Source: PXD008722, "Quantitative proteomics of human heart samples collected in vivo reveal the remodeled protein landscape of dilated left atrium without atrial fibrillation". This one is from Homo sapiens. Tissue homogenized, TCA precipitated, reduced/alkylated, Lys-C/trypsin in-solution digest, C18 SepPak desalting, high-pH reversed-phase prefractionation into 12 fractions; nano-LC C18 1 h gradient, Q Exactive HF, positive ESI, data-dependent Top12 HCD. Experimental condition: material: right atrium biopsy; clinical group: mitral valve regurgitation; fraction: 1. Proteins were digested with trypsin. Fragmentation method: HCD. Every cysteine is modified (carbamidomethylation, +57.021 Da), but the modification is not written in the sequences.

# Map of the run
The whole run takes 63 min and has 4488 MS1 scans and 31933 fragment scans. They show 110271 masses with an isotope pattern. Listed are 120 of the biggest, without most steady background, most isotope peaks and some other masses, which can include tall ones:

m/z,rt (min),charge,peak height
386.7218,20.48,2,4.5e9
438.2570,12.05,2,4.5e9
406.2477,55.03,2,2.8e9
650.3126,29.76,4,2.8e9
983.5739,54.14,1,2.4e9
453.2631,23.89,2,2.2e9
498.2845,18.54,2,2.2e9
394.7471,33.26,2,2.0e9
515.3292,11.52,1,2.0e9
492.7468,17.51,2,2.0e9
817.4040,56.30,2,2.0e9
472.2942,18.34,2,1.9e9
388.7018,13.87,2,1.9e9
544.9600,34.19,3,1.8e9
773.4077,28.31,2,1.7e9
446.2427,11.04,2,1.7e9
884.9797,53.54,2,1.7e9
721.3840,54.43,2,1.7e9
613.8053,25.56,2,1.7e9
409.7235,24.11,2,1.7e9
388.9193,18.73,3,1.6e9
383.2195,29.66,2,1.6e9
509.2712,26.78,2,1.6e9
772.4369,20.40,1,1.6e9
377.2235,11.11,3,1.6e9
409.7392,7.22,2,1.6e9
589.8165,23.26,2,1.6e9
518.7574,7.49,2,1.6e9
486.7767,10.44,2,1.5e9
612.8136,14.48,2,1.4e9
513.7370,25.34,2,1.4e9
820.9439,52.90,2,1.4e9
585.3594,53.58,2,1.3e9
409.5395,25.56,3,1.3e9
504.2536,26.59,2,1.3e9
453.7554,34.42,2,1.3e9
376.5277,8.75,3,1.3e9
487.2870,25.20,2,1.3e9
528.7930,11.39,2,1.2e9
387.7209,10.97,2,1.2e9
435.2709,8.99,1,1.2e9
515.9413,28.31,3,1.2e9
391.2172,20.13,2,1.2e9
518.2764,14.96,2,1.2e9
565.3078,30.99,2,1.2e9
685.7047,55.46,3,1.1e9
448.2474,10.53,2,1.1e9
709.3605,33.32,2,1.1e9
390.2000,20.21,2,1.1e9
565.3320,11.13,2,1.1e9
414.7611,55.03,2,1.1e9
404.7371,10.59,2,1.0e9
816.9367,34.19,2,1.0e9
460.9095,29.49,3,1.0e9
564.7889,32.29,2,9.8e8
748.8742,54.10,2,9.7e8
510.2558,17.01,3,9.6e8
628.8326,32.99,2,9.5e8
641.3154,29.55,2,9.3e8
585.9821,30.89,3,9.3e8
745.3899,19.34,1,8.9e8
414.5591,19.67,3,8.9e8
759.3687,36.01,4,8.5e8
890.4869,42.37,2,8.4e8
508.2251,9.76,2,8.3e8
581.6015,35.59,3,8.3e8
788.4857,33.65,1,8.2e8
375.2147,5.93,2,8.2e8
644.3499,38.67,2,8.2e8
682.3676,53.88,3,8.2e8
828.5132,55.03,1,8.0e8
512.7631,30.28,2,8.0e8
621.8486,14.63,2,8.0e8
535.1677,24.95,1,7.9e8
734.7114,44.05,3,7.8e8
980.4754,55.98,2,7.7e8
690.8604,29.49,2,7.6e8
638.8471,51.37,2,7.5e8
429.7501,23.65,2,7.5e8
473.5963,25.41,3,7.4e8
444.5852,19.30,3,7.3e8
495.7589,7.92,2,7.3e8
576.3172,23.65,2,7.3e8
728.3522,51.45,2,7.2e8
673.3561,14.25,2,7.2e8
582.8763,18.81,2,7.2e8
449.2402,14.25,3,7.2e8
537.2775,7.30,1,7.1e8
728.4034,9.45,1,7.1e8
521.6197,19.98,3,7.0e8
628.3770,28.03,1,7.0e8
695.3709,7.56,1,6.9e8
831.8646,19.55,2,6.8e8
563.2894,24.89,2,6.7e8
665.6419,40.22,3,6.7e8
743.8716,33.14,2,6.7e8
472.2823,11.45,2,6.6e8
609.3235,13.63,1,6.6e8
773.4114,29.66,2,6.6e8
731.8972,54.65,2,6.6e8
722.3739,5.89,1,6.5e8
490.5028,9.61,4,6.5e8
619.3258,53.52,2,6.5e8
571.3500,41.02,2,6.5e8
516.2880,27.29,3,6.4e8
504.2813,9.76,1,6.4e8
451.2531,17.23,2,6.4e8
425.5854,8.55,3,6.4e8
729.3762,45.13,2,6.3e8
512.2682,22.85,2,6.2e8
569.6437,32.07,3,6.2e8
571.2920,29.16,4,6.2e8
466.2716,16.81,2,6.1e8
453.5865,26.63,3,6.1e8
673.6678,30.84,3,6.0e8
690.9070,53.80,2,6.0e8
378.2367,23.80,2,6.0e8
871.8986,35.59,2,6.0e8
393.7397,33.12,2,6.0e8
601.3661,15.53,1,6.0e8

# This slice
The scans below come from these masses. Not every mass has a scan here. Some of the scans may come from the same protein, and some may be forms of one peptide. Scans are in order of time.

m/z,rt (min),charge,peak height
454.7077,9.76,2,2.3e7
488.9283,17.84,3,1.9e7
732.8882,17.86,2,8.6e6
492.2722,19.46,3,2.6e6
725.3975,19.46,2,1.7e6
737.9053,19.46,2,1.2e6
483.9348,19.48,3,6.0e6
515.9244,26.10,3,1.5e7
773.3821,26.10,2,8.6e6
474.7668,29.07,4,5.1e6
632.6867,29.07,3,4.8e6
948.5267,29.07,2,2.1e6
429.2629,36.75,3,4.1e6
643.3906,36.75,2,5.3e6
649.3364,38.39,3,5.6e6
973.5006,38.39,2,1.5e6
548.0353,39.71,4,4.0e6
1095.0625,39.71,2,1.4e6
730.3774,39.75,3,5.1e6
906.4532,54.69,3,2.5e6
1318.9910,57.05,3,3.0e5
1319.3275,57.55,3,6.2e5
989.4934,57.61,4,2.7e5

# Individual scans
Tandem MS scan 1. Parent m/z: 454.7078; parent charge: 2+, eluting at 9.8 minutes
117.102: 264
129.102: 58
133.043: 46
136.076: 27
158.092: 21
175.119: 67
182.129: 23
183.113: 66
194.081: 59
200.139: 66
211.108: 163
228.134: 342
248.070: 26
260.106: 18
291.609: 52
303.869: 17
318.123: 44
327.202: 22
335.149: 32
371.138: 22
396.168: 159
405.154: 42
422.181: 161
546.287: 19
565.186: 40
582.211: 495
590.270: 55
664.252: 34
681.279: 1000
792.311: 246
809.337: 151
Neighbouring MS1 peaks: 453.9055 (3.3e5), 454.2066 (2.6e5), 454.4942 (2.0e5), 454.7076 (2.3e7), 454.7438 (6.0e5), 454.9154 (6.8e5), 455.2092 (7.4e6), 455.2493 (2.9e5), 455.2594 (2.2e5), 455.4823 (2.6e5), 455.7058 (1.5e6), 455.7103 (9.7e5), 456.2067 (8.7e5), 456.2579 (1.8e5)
Call: VQVCSCR
Confidence: almost certain, 99%
Runners-up: none in contention
Fragment ions: 133.043 -> imm C(cam), 158.092 -> y1-NH3+, 175.119 -> y1+, 200.139 -> a2+, 211.108 -> b2-NH3+, 228.134 -> b2+, 248.070 -> internal CS, 260.106 -> internal VC, 291.609 -> y4++, 318.123 -> y2-NH3+, 327.202 -> b3+, 335.149 -> y2+, 396.168 -> y6-H2O++, 405.154 -> y3-NH3+, 422.181 -> y3+, 565.186 -> y4-NH3+, 582.211 -> y4+, 664.252 -> y5-NH3+, 681.279 -> y5+, 792.311 -> y6-NH3+, 809.337 -> y6+

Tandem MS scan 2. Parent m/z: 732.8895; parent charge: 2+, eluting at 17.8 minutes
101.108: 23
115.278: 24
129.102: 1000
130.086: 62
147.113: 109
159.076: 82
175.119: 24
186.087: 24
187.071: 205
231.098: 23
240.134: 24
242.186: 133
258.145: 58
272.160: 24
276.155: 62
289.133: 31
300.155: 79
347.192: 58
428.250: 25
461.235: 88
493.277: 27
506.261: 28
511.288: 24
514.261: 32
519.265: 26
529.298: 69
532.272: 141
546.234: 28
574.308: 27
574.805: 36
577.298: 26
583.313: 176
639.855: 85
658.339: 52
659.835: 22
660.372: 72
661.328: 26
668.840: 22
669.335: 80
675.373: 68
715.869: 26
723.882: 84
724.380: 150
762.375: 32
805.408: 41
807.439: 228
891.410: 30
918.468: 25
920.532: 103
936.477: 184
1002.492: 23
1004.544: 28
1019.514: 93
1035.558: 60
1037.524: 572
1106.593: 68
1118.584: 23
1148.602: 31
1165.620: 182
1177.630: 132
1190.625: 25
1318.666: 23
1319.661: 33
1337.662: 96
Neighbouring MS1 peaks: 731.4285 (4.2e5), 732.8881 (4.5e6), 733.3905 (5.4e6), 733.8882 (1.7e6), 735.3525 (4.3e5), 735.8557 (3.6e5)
Call: DALKTEFKANAEK
Confidence: almost certain, 99%
Runners-up: none in contention
Fragment ions: 101.108 -> imm K, 129.102 -> y1-H2O+, 130.086 -> y1-NH3+, 147.113 -> y1+, 159.076 -> a2+, 186.087 -> internal AN, 187.071 -> b2+, 231.098 -> internal TE, 242.186 -> internal LK, 258.145 -> y2-H2O+, 272.160 -> a3+, 276.155 -> y2+, 300.155 -> b3+, 347.192 -> y3+, 428.250 -> b4+, 461.235 -> y4+, 506.261 -> internal KTEF, 511.288 -> b5-H2O+, 514.261 -> y5-H2O+, 519.265 -> y9++, 529.298 -> b5+, 532.272 -> y5+, 574.308 -> y10-H2O++, 574.805 -> y10-NH3++, 583.313 -> y10++, 639.855 -> y11++, 658.339 -> b6+, 659.835 -> b12++, 660.372 -> y6+, 675.373 -> y12++, 723.882 -> p-H2O++, 724.380 -> p-NH3++, 805.408 -> b7+, 807.439 -> y7+, 918.468 -> y8-H2O+, 936.477 -> y8+, 1004.544 -> b9+, 1019.514 -> y9-H2O+, 1037.524 -> y9+, 1118.584 -> b10+, 1148.602 -> y10-NH3+, 1165.620 -> y10+, 1318.666 -> b12+, 1319.661 -> b12+ isotope

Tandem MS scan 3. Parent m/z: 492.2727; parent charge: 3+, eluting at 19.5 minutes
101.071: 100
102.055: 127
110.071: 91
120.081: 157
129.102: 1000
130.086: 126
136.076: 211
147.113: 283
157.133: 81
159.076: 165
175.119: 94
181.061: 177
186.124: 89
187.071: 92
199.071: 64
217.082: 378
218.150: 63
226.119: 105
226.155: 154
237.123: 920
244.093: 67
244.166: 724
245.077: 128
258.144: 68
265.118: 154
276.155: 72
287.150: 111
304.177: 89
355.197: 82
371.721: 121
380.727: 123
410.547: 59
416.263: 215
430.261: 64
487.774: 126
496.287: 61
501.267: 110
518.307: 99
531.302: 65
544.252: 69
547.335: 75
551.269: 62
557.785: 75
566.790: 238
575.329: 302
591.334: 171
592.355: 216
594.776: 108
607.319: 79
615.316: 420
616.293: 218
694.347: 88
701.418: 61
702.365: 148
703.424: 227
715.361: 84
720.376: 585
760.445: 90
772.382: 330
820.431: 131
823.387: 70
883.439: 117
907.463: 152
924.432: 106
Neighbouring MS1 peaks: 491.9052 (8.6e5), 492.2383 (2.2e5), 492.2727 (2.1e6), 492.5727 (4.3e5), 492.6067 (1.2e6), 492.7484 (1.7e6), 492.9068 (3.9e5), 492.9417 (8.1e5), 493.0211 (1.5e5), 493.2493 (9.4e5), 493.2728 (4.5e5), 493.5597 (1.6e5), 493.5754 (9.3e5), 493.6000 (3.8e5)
Call: FRLTGKGVDQEPK
Confidence: almost certain, 99%
Runners-up: none in contention
Fragment ions: 101.071 -> imm Q, 102.055 -> imm E, 120.081 -> imm F, 129.102 -> y1-H2O+, 130.086 -> y1-NH3+, 147.113 -> y1+, 226.155 -> y2-H2O+, 244.166 -> y2+, 287.150 -> b2-NH3+, 304.177 -> b2+, 355.197 -> y3-H2O+, 371.721 -> b7-H2O++, 380.727 -> b7++, 430.261 -> b8++, 487.774 -> b9++, 501.267 -> y4+, 518.307 -> b4+, 547.335 -> a5+, 575.329 -> b5+, 607.319 -> b11-H2O++, 616.293 -> y5+, 703.424 -> b6+, 715.361 -> y6+, 760.445 -> b7+, 772.382 -> y7+

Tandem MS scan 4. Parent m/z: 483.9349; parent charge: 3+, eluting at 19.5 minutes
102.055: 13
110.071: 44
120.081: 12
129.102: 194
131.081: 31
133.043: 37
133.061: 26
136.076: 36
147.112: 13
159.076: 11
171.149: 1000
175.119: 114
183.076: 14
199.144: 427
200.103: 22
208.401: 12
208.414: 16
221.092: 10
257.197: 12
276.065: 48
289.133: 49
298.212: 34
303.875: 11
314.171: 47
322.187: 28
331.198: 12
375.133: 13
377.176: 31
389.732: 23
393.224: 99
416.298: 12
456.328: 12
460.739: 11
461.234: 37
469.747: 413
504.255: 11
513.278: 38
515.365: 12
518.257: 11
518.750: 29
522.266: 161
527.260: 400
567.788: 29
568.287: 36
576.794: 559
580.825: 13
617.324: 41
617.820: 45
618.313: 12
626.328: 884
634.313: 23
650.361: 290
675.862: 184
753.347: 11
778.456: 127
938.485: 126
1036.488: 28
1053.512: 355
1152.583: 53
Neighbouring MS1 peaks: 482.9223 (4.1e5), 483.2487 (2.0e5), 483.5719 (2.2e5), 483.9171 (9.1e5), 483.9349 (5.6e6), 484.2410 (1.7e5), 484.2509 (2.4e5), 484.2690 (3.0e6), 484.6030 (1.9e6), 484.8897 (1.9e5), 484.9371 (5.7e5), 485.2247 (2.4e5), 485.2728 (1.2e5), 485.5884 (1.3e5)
Call: VVVVDCKKEAFR
Confidence: almost certain, 99%
Runners-up: none in contention
Fragment ions: 102.055 -> imm E, 120.081 -> imm F, 133.043 -> imm C(cam), 171.149 -> a2+, 175.119 -> y1+, 199.144 -> b2+, 257.197 -> internal KK, 276.065 -> internal DC, 289.133 -> internal CK, 298.212 -> b3+, 314.171 -> internal VVD, 322.187 -> y2+, 375.133 -> internal VDC, 389.732 -> y6++, 393.224 -> y3+, 460.739 -> y7-H2O++, 461.234 -> y7-NH3++, 469.747 -> y7++, 504.255 -> y4-H2O+, 518.257 -> y8-H2O++, 518.750 -> y8-NH3++, 522.266 -> y4+, 527.260 -> y8++, 567.788 -> y9-H2O++, 568.287 -> y9-NH3++, 576.794 -> y9++, 617.324 -> y10-H2O++, 617.820 -> y10-NH3++, 626.328 -> y10++, 650.361 -> y5+, 675.862 -> y11++, 778.456 -> y6+, 938.485 -> y7+, 1036.488 -> y8-NH3+, 1053.512 -> y8+, 1152.583 -> y9+

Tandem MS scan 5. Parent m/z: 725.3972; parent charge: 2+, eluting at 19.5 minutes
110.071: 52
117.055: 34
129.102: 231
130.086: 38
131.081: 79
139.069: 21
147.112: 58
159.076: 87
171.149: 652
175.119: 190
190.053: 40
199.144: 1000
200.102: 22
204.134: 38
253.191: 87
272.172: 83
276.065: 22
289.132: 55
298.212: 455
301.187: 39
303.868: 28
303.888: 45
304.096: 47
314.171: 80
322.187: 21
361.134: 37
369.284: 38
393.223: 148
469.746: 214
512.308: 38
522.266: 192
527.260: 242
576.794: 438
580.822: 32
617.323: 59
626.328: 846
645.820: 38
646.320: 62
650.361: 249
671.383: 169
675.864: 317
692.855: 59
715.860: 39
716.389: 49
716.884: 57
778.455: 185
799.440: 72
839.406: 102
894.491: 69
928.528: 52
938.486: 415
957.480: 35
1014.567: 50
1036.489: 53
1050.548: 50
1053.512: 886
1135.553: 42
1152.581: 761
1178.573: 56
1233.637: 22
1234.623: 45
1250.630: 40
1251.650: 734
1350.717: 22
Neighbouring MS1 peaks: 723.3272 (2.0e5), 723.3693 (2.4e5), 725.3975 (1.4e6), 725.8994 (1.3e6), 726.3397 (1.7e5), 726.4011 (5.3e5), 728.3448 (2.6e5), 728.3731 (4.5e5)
The same neutral mass as scan 4, in a different charge state and at about the same time. Shared peaks include that scan's y7+, y7++, y8+, y8++, y9+, y9++, y10++ and y11++.
Call: VVVVDCKKEAFR
Confidence: almost certain, 99%
Runners-up: none in contention
Fragment ions: 171.149 -> a2+, 175.119 -> y1+, 199.144 -> b2+, 276.065 -> internal DC, 289.132 -> internal CK, 298.212 -> b3+, 314.171 -> internal VVD, 322.187 -> y2+, 393.223 -> y3+, 469.746 -> y7++, 512.308 -> b5+, 522.266 -> y4+, 527.260 -> y8++, 576.794 -> y9++, 617.323 -> y10-H2O++, 626.328 -> y10++, 650.361 -> y5+, 675.864 -> y11++, 716.389 -> p-H2O++, 716.884 -> p-NH3++, 778.455 -> y6+, 928.528 -> b8+, 938.486 -> y7+, 1036.489 -> y8-NH3+, 1053.512 -> y8+, 1135.553 -> y9-NH3+, 1152.581 -> y9+, 1233.637 -> y10-H2O+, 1234.623 -> y10-NH3+, 1251.650 -> y10+, 1350.717 -> y11+

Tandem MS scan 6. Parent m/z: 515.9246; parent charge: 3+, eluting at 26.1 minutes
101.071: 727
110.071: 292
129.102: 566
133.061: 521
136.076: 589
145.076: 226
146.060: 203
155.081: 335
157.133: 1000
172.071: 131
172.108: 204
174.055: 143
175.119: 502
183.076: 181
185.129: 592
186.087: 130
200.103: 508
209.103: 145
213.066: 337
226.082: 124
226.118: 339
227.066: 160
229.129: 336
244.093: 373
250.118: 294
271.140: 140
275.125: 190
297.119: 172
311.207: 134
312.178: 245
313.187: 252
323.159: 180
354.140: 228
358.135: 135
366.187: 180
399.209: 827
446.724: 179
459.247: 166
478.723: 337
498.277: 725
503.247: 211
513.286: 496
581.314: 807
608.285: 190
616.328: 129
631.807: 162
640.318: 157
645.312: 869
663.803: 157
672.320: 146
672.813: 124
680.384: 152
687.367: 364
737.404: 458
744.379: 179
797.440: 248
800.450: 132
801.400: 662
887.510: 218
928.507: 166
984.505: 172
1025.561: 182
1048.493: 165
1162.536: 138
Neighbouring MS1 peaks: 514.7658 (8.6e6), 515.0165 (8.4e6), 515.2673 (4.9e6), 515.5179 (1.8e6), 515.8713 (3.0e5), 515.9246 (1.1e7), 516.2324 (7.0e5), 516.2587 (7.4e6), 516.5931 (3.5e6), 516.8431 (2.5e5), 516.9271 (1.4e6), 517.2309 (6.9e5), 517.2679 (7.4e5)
Call: LAQANGW[+3.9949]GVM[+15.9949]VSHR
Confidence: highly likely, 85%
Runners-up: none in contention
Fragment ions: 101.071 -> imm Q, 110.071 -> imm H, 157.133 -> a2+, 175.119 -> y1+, 185.129 -> b2+, 271.140 -> internal AQA, 312.178 -> y2+, 313.187 -> b3+, 323.159 -> y5++, 399.209 -> y3+, 498.277 -> y4+, 581.314 -> y5-CH4SO+, 608.285 -> y11-H2O++, 645.312 -> y5+, 672.320 -> y12-H2O++, 672.813 -> y12-NH3++, 680.384 -> y6-CH4SO+, 737.404 -> y7-CH4SO+, 744.379 -> y6+, 801.400 -> y7+, 984.505 -> y9-CH4SO+, 1048.493 -> b10+, 1162.536 -> y10+

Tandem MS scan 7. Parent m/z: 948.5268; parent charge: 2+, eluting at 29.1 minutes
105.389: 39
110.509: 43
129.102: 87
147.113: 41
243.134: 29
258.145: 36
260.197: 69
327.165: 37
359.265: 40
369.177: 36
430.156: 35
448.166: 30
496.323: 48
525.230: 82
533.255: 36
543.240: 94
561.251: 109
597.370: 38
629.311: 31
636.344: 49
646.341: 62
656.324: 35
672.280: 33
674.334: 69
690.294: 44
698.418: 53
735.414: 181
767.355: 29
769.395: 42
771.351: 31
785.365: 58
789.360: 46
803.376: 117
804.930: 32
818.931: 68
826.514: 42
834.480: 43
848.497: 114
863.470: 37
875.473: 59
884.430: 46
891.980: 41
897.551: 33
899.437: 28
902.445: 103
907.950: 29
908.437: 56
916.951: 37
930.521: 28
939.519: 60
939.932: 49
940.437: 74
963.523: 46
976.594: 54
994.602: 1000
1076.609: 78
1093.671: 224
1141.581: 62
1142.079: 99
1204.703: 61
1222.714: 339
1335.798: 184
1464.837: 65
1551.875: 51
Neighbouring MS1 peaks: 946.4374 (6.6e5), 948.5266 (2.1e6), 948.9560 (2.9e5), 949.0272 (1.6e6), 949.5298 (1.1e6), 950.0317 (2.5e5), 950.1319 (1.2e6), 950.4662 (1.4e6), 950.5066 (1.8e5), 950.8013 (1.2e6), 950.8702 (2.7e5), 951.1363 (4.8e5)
Call: LGSSSEIEVPAKTTHVLK
Confidence: almost certain, 99%
Runners-up: none in contention
Fragment ions: 129.102 -> y1-H2O+, 147.113 -> y1+, 243.134 -> internal EI, 258.145 -> b3+, 260.197 -> y2+, 327.165 -> b4-H2O+, 359.265 -> y3+, 496.323 -> y4+, 533.255 -> a6+, 543.240 -> b6-H2O+, 561.251 -> b6+, 597.370 -> y5+, 636.344 -> internal PAKTTH, 646.341 -> a7+, 656.324 -> b7-H2O+, 674.334 -> b7+, 698.418 -> y6+, 769.395 -> b15++, 785.365 -> b8-H2O+, 803.376 -> b8+, 818.931 -> b16++, 826.514 -> y7+, 863.470 -> y16++, 875.473 -> b17++, 884.430 -> b9-H2O+, 891.980 -> y17++, 897.551 -> y8+, 902.445 -> b9+, 939.519 -> p-H2O++, 976.594 -> y9-H2O+, 994.602 -> y9+, 1093.671 -> y10+, 1204.703 -> y11-H2O+, 1222.714 -> y11+, 1335.798 -> y12+, 1464.837 -> y13+, 1551.875 -> y14+

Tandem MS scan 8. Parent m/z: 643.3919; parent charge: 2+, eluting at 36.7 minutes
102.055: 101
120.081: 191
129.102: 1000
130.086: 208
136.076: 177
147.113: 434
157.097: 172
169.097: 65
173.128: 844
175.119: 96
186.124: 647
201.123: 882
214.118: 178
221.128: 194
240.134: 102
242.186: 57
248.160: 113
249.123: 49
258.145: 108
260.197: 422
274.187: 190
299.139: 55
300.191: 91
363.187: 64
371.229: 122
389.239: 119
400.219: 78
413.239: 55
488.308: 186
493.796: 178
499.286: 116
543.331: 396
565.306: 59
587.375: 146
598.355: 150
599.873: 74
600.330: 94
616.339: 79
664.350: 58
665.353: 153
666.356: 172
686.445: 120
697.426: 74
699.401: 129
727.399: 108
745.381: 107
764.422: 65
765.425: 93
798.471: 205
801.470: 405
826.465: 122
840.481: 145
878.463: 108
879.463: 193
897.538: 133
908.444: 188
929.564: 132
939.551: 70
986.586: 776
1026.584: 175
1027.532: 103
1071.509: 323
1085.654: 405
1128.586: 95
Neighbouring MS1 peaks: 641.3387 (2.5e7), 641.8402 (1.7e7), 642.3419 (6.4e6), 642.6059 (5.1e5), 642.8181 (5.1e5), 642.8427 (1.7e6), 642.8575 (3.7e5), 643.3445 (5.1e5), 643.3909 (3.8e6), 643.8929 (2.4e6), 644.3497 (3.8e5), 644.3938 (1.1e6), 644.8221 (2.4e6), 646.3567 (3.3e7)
Call: SLVGKDVVVELK
Confidence: almost certain, 99%
Runners-up: none in contention
Fragment ions: 102.055 -> imm E, 129.102 -> y1-H2O+, 130.086 -> y1-NH3+, 147.113 -> y1+, 157.097 -> internal VG, 173.128 -> a2+, 186.124 -> internal GK, 201.123 -> b2+, 242.186 -> y2-H2O+, 260.197 -> y2+, 300.191 -> b3+, 371.229 -> y3-H2O+, 389.239 -> y3+, 400.219 -> internal VGKD, 413.239 -> internal DVVV, 488.308 -> y4+, 493.796 -> y9++, 543.331 -> y10++, 587.375 -> y5+, 599.873 -> y11++, 600.330 -> b6+, 686.445 -> y6+, 699.401 -> b7+, 798.471 -> b8+, 801.470 -> y7+, 897.538 -> b9+, 929.564 -> y8+, 986.586 -> y9+, 1026.584 -> b10+, 1085.654 -> y10+

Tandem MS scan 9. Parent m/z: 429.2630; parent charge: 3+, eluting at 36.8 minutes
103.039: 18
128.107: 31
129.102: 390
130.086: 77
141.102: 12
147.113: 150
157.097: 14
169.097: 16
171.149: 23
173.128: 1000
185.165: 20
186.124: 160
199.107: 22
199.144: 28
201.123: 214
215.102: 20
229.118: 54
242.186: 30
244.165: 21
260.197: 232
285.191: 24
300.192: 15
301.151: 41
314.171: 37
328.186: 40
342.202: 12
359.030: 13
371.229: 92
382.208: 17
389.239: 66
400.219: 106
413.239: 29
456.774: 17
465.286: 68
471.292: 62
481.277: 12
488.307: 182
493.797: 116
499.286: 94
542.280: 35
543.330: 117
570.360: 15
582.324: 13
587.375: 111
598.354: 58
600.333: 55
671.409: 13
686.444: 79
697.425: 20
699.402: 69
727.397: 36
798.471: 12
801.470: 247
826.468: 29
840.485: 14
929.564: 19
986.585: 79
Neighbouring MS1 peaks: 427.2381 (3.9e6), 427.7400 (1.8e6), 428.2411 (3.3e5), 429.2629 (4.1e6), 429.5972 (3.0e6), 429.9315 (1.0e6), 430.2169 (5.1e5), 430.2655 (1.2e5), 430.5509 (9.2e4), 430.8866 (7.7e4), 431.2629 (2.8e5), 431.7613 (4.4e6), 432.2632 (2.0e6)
Same neutral mass as scan 8, in a different charge state and at about the same time. Shared peaks include scan 8's y4+, y5+, y6+, y7+, y8+, y9+, y9++ and y10++.
Call: SLVGKDVVVELK
Confidence: almost certain, 99%
Runners-up: none in contention
Fragment ions: 129.102 -> y1-H2O+, 130.086 -> y1-NH3+, 147.113 -> y1+, 157.097 -> internal VG, 171.149 -> internal VV-CO, 173.128 -> a2+, 186.124 -> internal GK, 199.144 -> internal VV, 201.123 -> b2+, 215.102 -> internal DV, 229.118 -> internal VE, 242.186 -> y2-H2O+, 260.197 -> y2+, 285.191 -> internal VGK, 300.192 -> b3+, 301.151 -> internal GKD, 314.171 -> internal DVV, 328.186 -> internal VVE, 342.202 -> internal VEL, 371.229 -> y3-H2O+, 389.239 -> y3+, 400.219 -> internal VGKD, 413.239 -> internal DVVV, 456.774 -> y8-NH3++, 465.286 -> y8++, 488.307 -> y4+, 493.797 -> y9++, 543.330 -> y10++, 582.324 -> b6-H2O+, 587.375 -> y5+, 600.333 -> b6+, 671.409 -> a7+, 686.444 -> y6+, 699.402 -> b7+, 798.471 -> b8+, 801.470 -> y7+, 929.564 -> y8+, 986.585 -> y9+

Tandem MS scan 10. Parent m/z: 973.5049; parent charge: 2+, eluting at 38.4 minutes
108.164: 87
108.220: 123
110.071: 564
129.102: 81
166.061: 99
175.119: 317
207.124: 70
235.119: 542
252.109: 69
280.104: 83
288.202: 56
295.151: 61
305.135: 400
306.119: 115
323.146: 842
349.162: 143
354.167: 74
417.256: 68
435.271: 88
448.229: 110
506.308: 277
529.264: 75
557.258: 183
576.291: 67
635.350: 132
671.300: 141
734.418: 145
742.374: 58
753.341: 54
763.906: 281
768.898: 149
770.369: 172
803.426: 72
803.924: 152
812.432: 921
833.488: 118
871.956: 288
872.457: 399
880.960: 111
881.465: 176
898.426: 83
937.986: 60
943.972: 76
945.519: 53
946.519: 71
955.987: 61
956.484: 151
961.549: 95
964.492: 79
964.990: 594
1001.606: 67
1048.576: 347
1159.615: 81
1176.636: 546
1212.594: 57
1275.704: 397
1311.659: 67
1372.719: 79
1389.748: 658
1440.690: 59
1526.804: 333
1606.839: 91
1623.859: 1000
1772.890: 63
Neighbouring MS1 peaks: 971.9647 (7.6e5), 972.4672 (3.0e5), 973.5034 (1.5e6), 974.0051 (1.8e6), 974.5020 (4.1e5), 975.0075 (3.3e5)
Call: ANHPHNVQSQVVEAFIR
Confidence: almost certain, 99%
Runners-up: none in contention
Fragment ions: 110.071 -> imm H, 175.119 -> y1+, 207.124 -> internal HP-CO, 235.119 -> internal HP, 252.109 -> internal NH, 288.202 -> y2+, 295.151 -> a3+, 305.135 -> b3-H2O+, 306.119 -> b3-NH3+, 323.146 -> b3+, 349.162 -> internal NHP, 435.271 -> y3+, 448.229 -> internal PHNV, 506.308 -> y4+, 529.264 -> a5+, 557.258 -> b5+, 576.291 -> internal PHNVQ, 635.350 -> y5+, 671.300 -> b6+, 734.418 -> y6+, 742.374 -> a7+, 753.341 -> b7-NH3+, 763.906 -> y13++, 770.369 -> b7+, 803.426 -> y14-H2O++, 803.924 -> y14-NH3++, 812.432 -> y14++, 833.488 -> y7+, 871.956 -> y15-H2O++, 872.457 -> y15-NH3++, 880.960 -> y15++, 881.465 -> y15++ isotope, 898.426 -> b8+, 937.986 -> y16++, 961.549 -> y8+, 964.492 -> p-H2O++, 964.990 -> p-NH3++, 1048.576 -> y9+, 1159.615 -> y10-NH3+, 1176.636 -> y10+, 1212.594 -> b11+, 1275.704 -> y11+, 1311.659 -> b12+, 1372.719 -> y12-NH3+, 1389.748 -> y12+, 1440.690 -> b13+, 1526.804 -> y13+, 1606.839 -> y14-NH3+, 1623.859 -> y14+

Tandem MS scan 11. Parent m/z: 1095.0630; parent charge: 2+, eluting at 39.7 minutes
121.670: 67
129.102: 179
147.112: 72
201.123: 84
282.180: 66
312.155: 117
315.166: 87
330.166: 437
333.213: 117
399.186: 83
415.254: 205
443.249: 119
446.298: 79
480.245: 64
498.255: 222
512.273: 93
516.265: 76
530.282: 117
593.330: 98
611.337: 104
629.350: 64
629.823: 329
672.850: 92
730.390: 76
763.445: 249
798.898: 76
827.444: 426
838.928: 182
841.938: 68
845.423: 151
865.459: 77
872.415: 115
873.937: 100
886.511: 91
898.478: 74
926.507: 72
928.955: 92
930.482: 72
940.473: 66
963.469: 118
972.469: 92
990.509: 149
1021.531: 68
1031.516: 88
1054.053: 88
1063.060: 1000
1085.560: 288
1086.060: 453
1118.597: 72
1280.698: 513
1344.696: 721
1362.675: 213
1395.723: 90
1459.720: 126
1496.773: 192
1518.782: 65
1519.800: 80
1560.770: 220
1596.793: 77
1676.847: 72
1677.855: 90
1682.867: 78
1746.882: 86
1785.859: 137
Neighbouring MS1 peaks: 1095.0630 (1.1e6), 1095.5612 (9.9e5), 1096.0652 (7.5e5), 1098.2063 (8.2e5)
Call: LTDISVTDPEKYPHM[+15.9949]LSVK
Confidence: almost certain, 99%
Runners-up: none in contention
Fragment ions: 129.102 -> y1-H2O+, 147.112 -> y1+, 201.123 -> internal IS, 312.155 -> b3-H2O+, 330.166 -> b3+, 333.213 -> y3+, 415.254 -> a4+, 443.249 -> b4+, 446.298 -> y4+, 512.273 -> b5-H2O+, 530.282 -> b5+, 593.330 -> y5+, 611.337 -> b6-H2O+, 629.350 -> b6+, 672.850 -> y11++, 730.390 -> b7+, 763.445 -> y7-CH4SO+, 798.898 -> b14++, 827.444 -> y7+, 841.938 -> y15-CH4SO++, 845.423 -> b8+, 872.415 -> b15++, 873.937 -> y15++, 898.478 -> y16-CH4SO++, 926.507 -> y8-CH4SO+, 928.955 -> b16++, 930.482 -> y16++, 963.469 -> b17-H2O++, 972.469 -> b17++, 990.509 -> y8+, 1063.060 -> p-CH4SO++, 1086.060 -> p-H2O++, 1118.597 -> y9+, 1280.698 -> y11-CH4SO+, 1344.696 -> y11+, 1362.675 -> b12+, 1395.723 -> y12-CH4SO+, 1459.720 -> b13+, 1496.773 -> y13-CH4SO+, 1560.770 -> y13+, 1596.793 -> b14+, 1682.867 -> y15-CH4SO+, 1746.882 -> y15+

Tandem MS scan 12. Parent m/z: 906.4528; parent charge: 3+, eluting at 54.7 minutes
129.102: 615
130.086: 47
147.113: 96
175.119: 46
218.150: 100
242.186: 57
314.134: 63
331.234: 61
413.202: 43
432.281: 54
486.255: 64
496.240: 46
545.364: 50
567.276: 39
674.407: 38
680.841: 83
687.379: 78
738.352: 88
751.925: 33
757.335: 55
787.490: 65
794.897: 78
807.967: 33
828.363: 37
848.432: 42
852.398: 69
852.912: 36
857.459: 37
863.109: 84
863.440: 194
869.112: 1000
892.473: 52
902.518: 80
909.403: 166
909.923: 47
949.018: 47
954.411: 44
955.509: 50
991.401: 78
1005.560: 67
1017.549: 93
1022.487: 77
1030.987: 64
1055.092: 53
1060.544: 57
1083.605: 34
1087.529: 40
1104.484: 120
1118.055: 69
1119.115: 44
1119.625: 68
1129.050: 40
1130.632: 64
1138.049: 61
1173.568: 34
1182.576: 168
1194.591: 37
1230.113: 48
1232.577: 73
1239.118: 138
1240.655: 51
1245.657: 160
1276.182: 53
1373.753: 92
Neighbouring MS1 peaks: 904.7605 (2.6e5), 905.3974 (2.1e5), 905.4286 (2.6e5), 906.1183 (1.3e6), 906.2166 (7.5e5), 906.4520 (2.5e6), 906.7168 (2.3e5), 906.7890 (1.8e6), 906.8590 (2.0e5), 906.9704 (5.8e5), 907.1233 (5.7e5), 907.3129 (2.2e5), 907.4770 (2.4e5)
Call: unknown

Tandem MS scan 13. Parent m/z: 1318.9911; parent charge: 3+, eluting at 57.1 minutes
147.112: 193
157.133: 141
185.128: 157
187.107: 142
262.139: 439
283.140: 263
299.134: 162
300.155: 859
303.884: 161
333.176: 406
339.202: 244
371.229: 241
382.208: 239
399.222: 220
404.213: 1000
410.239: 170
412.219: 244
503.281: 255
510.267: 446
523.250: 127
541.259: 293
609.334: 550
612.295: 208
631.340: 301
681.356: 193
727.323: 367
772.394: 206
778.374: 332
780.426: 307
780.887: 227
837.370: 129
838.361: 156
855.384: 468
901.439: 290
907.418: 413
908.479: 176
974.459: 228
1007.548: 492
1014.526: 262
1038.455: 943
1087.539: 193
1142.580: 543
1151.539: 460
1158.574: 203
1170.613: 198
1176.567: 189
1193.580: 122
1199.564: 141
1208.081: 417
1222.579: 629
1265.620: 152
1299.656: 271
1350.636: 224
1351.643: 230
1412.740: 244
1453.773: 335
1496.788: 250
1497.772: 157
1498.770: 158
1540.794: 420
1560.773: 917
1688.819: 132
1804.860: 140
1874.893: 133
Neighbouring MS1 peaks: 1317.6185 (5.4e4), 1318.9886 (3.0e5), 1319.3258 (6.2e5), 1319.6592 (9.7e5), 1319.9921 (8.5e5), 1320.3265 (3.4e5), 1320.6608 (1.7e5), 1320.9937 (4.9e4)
Call: AIDVPGQVQVYELQPSNLEADQPLQAIMEM[+15.9949]GAVAADK
Confidence: almost certain, 99%
Runners-up: none in contention
Fragment ions: 147.112 -> y1+, 157.133 -> a2+, 185.128 -> b2+, 262.139 -> y2+, 283.140 -> internal PGQ, 299.134 -> internal PSN, 300.155 -> b3+, 333.176 -> y3+, 339.202 -> internal LQP, 371.229 -> a4+, 382.208 -> internal VPGQ, 399.222 -> b4+, 404.213 -> y4+, 410.239 -> internal PLQA, 412.219 -> internal PSNL, 503.281 -> y5+, 510.267 -> internal PGQVQ, 541.259 -> internal PSNLE, 609.334 -> internal PGQVQV, 612.295 -> internal PSNLEA, 631.340 -> y7+, 681.356 -> b7+, 778.374 -> y8+, 780.426 -> b8+, 780.887 -> y15++, 907.418 -> y9+, 908.479 -> b9+, 974.459 -> y10-CH4SO+, 1007.548 -> b10+, 1038.455 -> y10+, 1087.539 -> y11-CH4SO+, 1151.539 -> y11+, 1158.574 -> y12-CH4SO+, 1170.613 -> b11+, 1199.564 -> y23-NH3++, 1208.081 -> y23++, 1222.579 -> y12+, 1299.656 -> b12+, 1350.636 -> y13+, 1351.643 -> y13+ isotope, 1412.740 -> b13+, 1540.794 -> b14+, 1560.773 -> y15+, 1688.819 -> y16+, 1874.893 -> y18+

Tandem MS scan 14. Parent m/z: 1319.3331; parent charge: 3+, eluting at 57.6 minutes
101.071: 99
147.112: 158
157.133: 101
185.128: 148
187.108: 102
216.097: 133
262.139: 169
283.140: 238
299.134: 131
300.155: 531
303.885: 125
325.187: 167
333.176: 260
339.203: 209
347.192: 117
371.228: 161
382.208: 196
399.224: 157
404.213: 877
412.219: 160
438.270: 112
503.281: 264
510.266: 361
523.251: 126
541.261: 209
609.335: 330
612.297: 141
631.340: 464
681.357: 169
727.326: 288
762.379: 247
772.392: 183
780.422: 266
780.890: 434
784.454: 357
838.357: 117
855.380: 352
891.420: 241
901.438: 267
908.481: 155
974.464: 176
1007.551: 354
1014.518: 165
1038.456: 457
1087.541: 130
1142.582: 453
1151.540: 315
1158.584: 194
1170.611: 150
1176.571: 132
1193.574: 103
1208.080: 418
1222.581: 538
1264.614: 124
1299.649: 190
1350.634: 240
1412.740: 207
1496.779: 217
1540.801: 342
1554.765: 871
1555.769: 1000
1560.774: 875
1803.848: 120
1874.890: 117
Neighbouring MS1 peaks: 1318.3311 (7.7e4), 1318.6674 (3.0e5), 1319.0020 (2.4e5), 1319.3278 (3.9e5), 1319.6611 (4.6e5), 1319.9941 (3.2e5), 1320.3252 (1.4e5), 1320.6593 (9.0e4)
Call: AIDVPGQVQVYELQPSNLEADQPLQAIM[+15.9949]EMGAVAADK picked at isotope +1
Confidence: highly likely, 90%
Runners-up: none in contention
Fragment ions: 101.071 -> imm Q, 147.112 -> y1+, 157.133 -> a2+, 185.128 -> b2+, 262.139 -> y2+, 283.140 -> internal PGQ, 299.134 -> internal PSN, 300.155 -> b3+, 333.176 -> y3+, 339.203 -> internal LQP, 371.228 -> a4+, 382.208 -> internal VPGQ, 399.224 -> b4+, 404.213 -> y4+, 412.219 -> internal PSNL, 503.281 -> y5+, 510.266 -> internal PGQVQ, 541.261 -> internal PSNLE, 609.335 -> internal PGQVQV, 612.297 -> internal PSNLEA, 631.340 -> y7+, 681.357 -> b7+, 762.379 -> y8+, 780.422 -> b8+, 780.890 -> y15++, 891.420 -> y9+, 908.481 -> b9+, 974.464 -> y10-CH4SO+, 1007.551 -> b10+, 1038.456 -> y10+, 1087.541 -> y11-CH4SO+, 1151.540 -> y11+, 1158.584 -> y12-CH4SO+, 1170.611 -> b11+, 1208.080 -> y23++, 1222.581 -> y12+, 1299.649 -> b12+, 1350.634 -> y13+, 1412.740 -> b13+, 1496.779 -> y15-CH4SO+, 1540.801 -> b14+, 1560.774 -> y15+, 1803.848 -> y17+, 1874.890 -> y18+

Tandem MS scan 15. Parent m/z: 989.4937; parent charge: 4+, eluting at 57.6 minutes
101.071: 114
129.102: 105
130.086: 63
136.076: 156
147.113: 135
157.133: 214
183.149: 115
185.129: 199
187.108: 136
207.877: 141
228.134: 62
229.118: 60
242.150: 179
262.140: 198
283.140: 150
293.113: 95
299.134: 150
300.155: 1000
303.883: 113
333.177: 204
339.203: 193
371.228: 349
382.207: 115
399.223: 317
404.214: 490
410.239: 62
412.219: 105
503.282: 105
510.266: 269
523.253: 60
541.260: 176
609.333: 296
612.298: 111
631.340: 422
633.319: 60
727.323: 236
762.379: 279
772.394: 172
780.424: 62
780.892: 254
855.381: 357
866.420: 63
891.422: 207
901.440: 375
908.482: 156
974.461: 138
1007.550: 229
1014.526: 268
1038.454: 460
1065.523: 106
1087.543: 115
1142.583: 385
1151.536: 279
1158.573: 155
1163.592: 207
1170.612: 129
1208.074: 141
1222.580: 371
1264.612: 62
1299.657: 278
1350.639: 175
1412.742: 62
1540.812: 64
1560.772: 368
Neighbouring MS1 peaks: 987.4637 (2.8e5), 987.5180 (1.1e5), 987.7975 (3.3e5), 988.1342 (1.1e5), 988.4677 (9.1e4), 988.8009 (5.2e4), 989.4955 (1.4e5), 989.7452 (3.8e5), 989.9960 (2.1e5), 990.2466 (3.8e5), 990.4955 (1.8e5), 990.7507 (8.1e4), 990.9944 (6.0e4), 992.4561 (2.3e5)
The same neutral mass as scan 13, at another charge. A modification may sit on another residue here, which would move the fragments between the two sites. The peaks in common include that scan's y7+, y10+, y11+, y12+, y13+, y15+, y15++ and y23++.
Call: AIDVPGQVQVYELQPSNLEADQPLQAIM[+15.9949]EMGAVAADK
Confidence: almost certain, 99%
Runners-up: none in contention
Fragment ions: 101.071 -> imm Q, 129.102 -> y1-H2O+, 130.086 -> y1-NH3+, 136.076 -> imm Y, 147.113 -> y1+, 157.133 -> a2+, 185.129 -> b2+, 228.134 -> internal QV, 229.118 -> internal ID, 242.150 -> internal LQ, 262.140 -> y2+, 283.140 -> internal PGQ, 293.113 -> internal YE, 299.134 -> internal PSN, 300.155 -> b3+, 333.177 -> y3+, 339.203 -> internal LQP, 371.228 -> a4+, 382.207 -> internal VPGQ, 399.223 -> b4+, 404.214 -> y4+, 410.239 -> internal PLQA, 412.219 -> internal PSNL, 503.282 -> y5+, 510.266 -> internal PGQVQ, 541.260 -> internal PSNLE, 609.333 -> internal PGQVQV, 612.298 -> internal PSNLEA, 631.340 -> y7+, 762.379 -> y8+, 780.424 -> b8+, 780.892 -> y15++, 891.422 -> y9+, 908.482 -> b9+, 974.461 -> y10-CH4SO+, 1007.550 -> b10+, 1038.454 -> y10+, 1087.543 -> y11-CH4SO+, 1151.536 -> y11+, 1170.612 -> b11+, 1208.074 -> y23++, 1222.580 -> y12+, 1299.657 -> b12+, 1350.639 -> y13+, 1412.742 -> b13+, 1540.812 -> b14+, 1560.772 -> y15+

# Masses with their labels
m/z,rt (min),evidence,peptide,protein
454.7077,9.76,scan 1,VQVCSCR,CDH13
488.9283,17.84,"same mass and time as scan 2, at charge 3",DALKTEFKANAEK,ATP5F1E
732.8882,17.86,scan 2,DALKTEFKANAEK,ATP5F1E
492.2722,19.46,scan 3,FRLTGKGVDQEPK,CDH13
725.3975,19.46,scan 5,VVVVDCKKEAFR,TIMM50
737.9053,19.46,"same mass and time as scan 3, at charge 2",FRLTGKGVDQEPK,CDH13
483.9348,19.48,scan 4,VVVVDCKKEAFR,TIMM50
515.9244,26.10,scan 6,LAQANGW[+3.9949]GVM[+15.9949]VSHR,ENO1
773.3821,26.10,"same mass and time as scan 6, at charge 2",LAQANGW[+3.9949]GVM[+15.9949]VSHR,ENO1
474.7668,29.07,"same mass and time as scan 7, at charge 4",LGSSSEIEVPAKTTHVLK,APOOL
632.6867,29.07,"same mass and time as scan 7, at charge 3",LGSSSEIEVPAKTTHVLK,APOOL
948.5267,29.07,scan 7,LGSSSEIEVPAKTTHVLK,APOOL
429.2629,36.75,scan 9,SLVGKDVVVELK,LSM2
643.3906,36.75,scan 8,SLVGKDVVVELK,LSM2
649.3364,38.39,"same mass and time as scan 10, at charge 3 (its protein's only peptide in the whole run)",ANHPHNVQSQVVEAFIR,CRADD (rests on one peptide)
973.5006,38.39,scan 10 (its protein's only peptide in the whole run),ANHPHNVQSQVVEAFIR,CRADD (rests on one peptide)
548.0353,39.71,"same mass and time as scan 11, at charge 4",LTDISVTDPEKYPHM[+15.9949]LSVK,LSM2
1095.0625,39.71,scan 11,LTDISVTDPEKYPHM[+15.9949]LSVK,LSM2
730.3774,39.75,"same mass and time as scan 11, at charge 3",LTDISVTDPEKYPHM[+15.9949]LSVK,LSM2
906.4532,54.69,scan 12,unlabelled,-
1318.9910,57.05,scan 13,AIDVPGQVQVYELQPSNLEADQPLQAIMEM[+15.9949]GAVAADK,BAG3
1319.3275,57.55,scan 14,AIDVPGQVQVYELQPSNLEADQPLQAIM[+15.9949]EMGAVAADK picked at isotope +1,BAG3
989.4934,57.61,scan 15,AIDVPGQVQVYELQPSNLEADQPLQAIM[+15.9949]EMGAVAADK,BAG3

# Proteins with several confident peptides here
- Scans 1 and 3: 2 peptides of Cadherin-13 (CDH13, P55290). These scans cover residues 173-185 and 677-683 of its 713 residues.
- Scans 8, 9 and 11: 2 peptides of U6 snRNA-associated Sm-like protein LSm2 (LSM2, Q9Y333). These scans cover residues 9-20 and 40-58 of its 95 residues.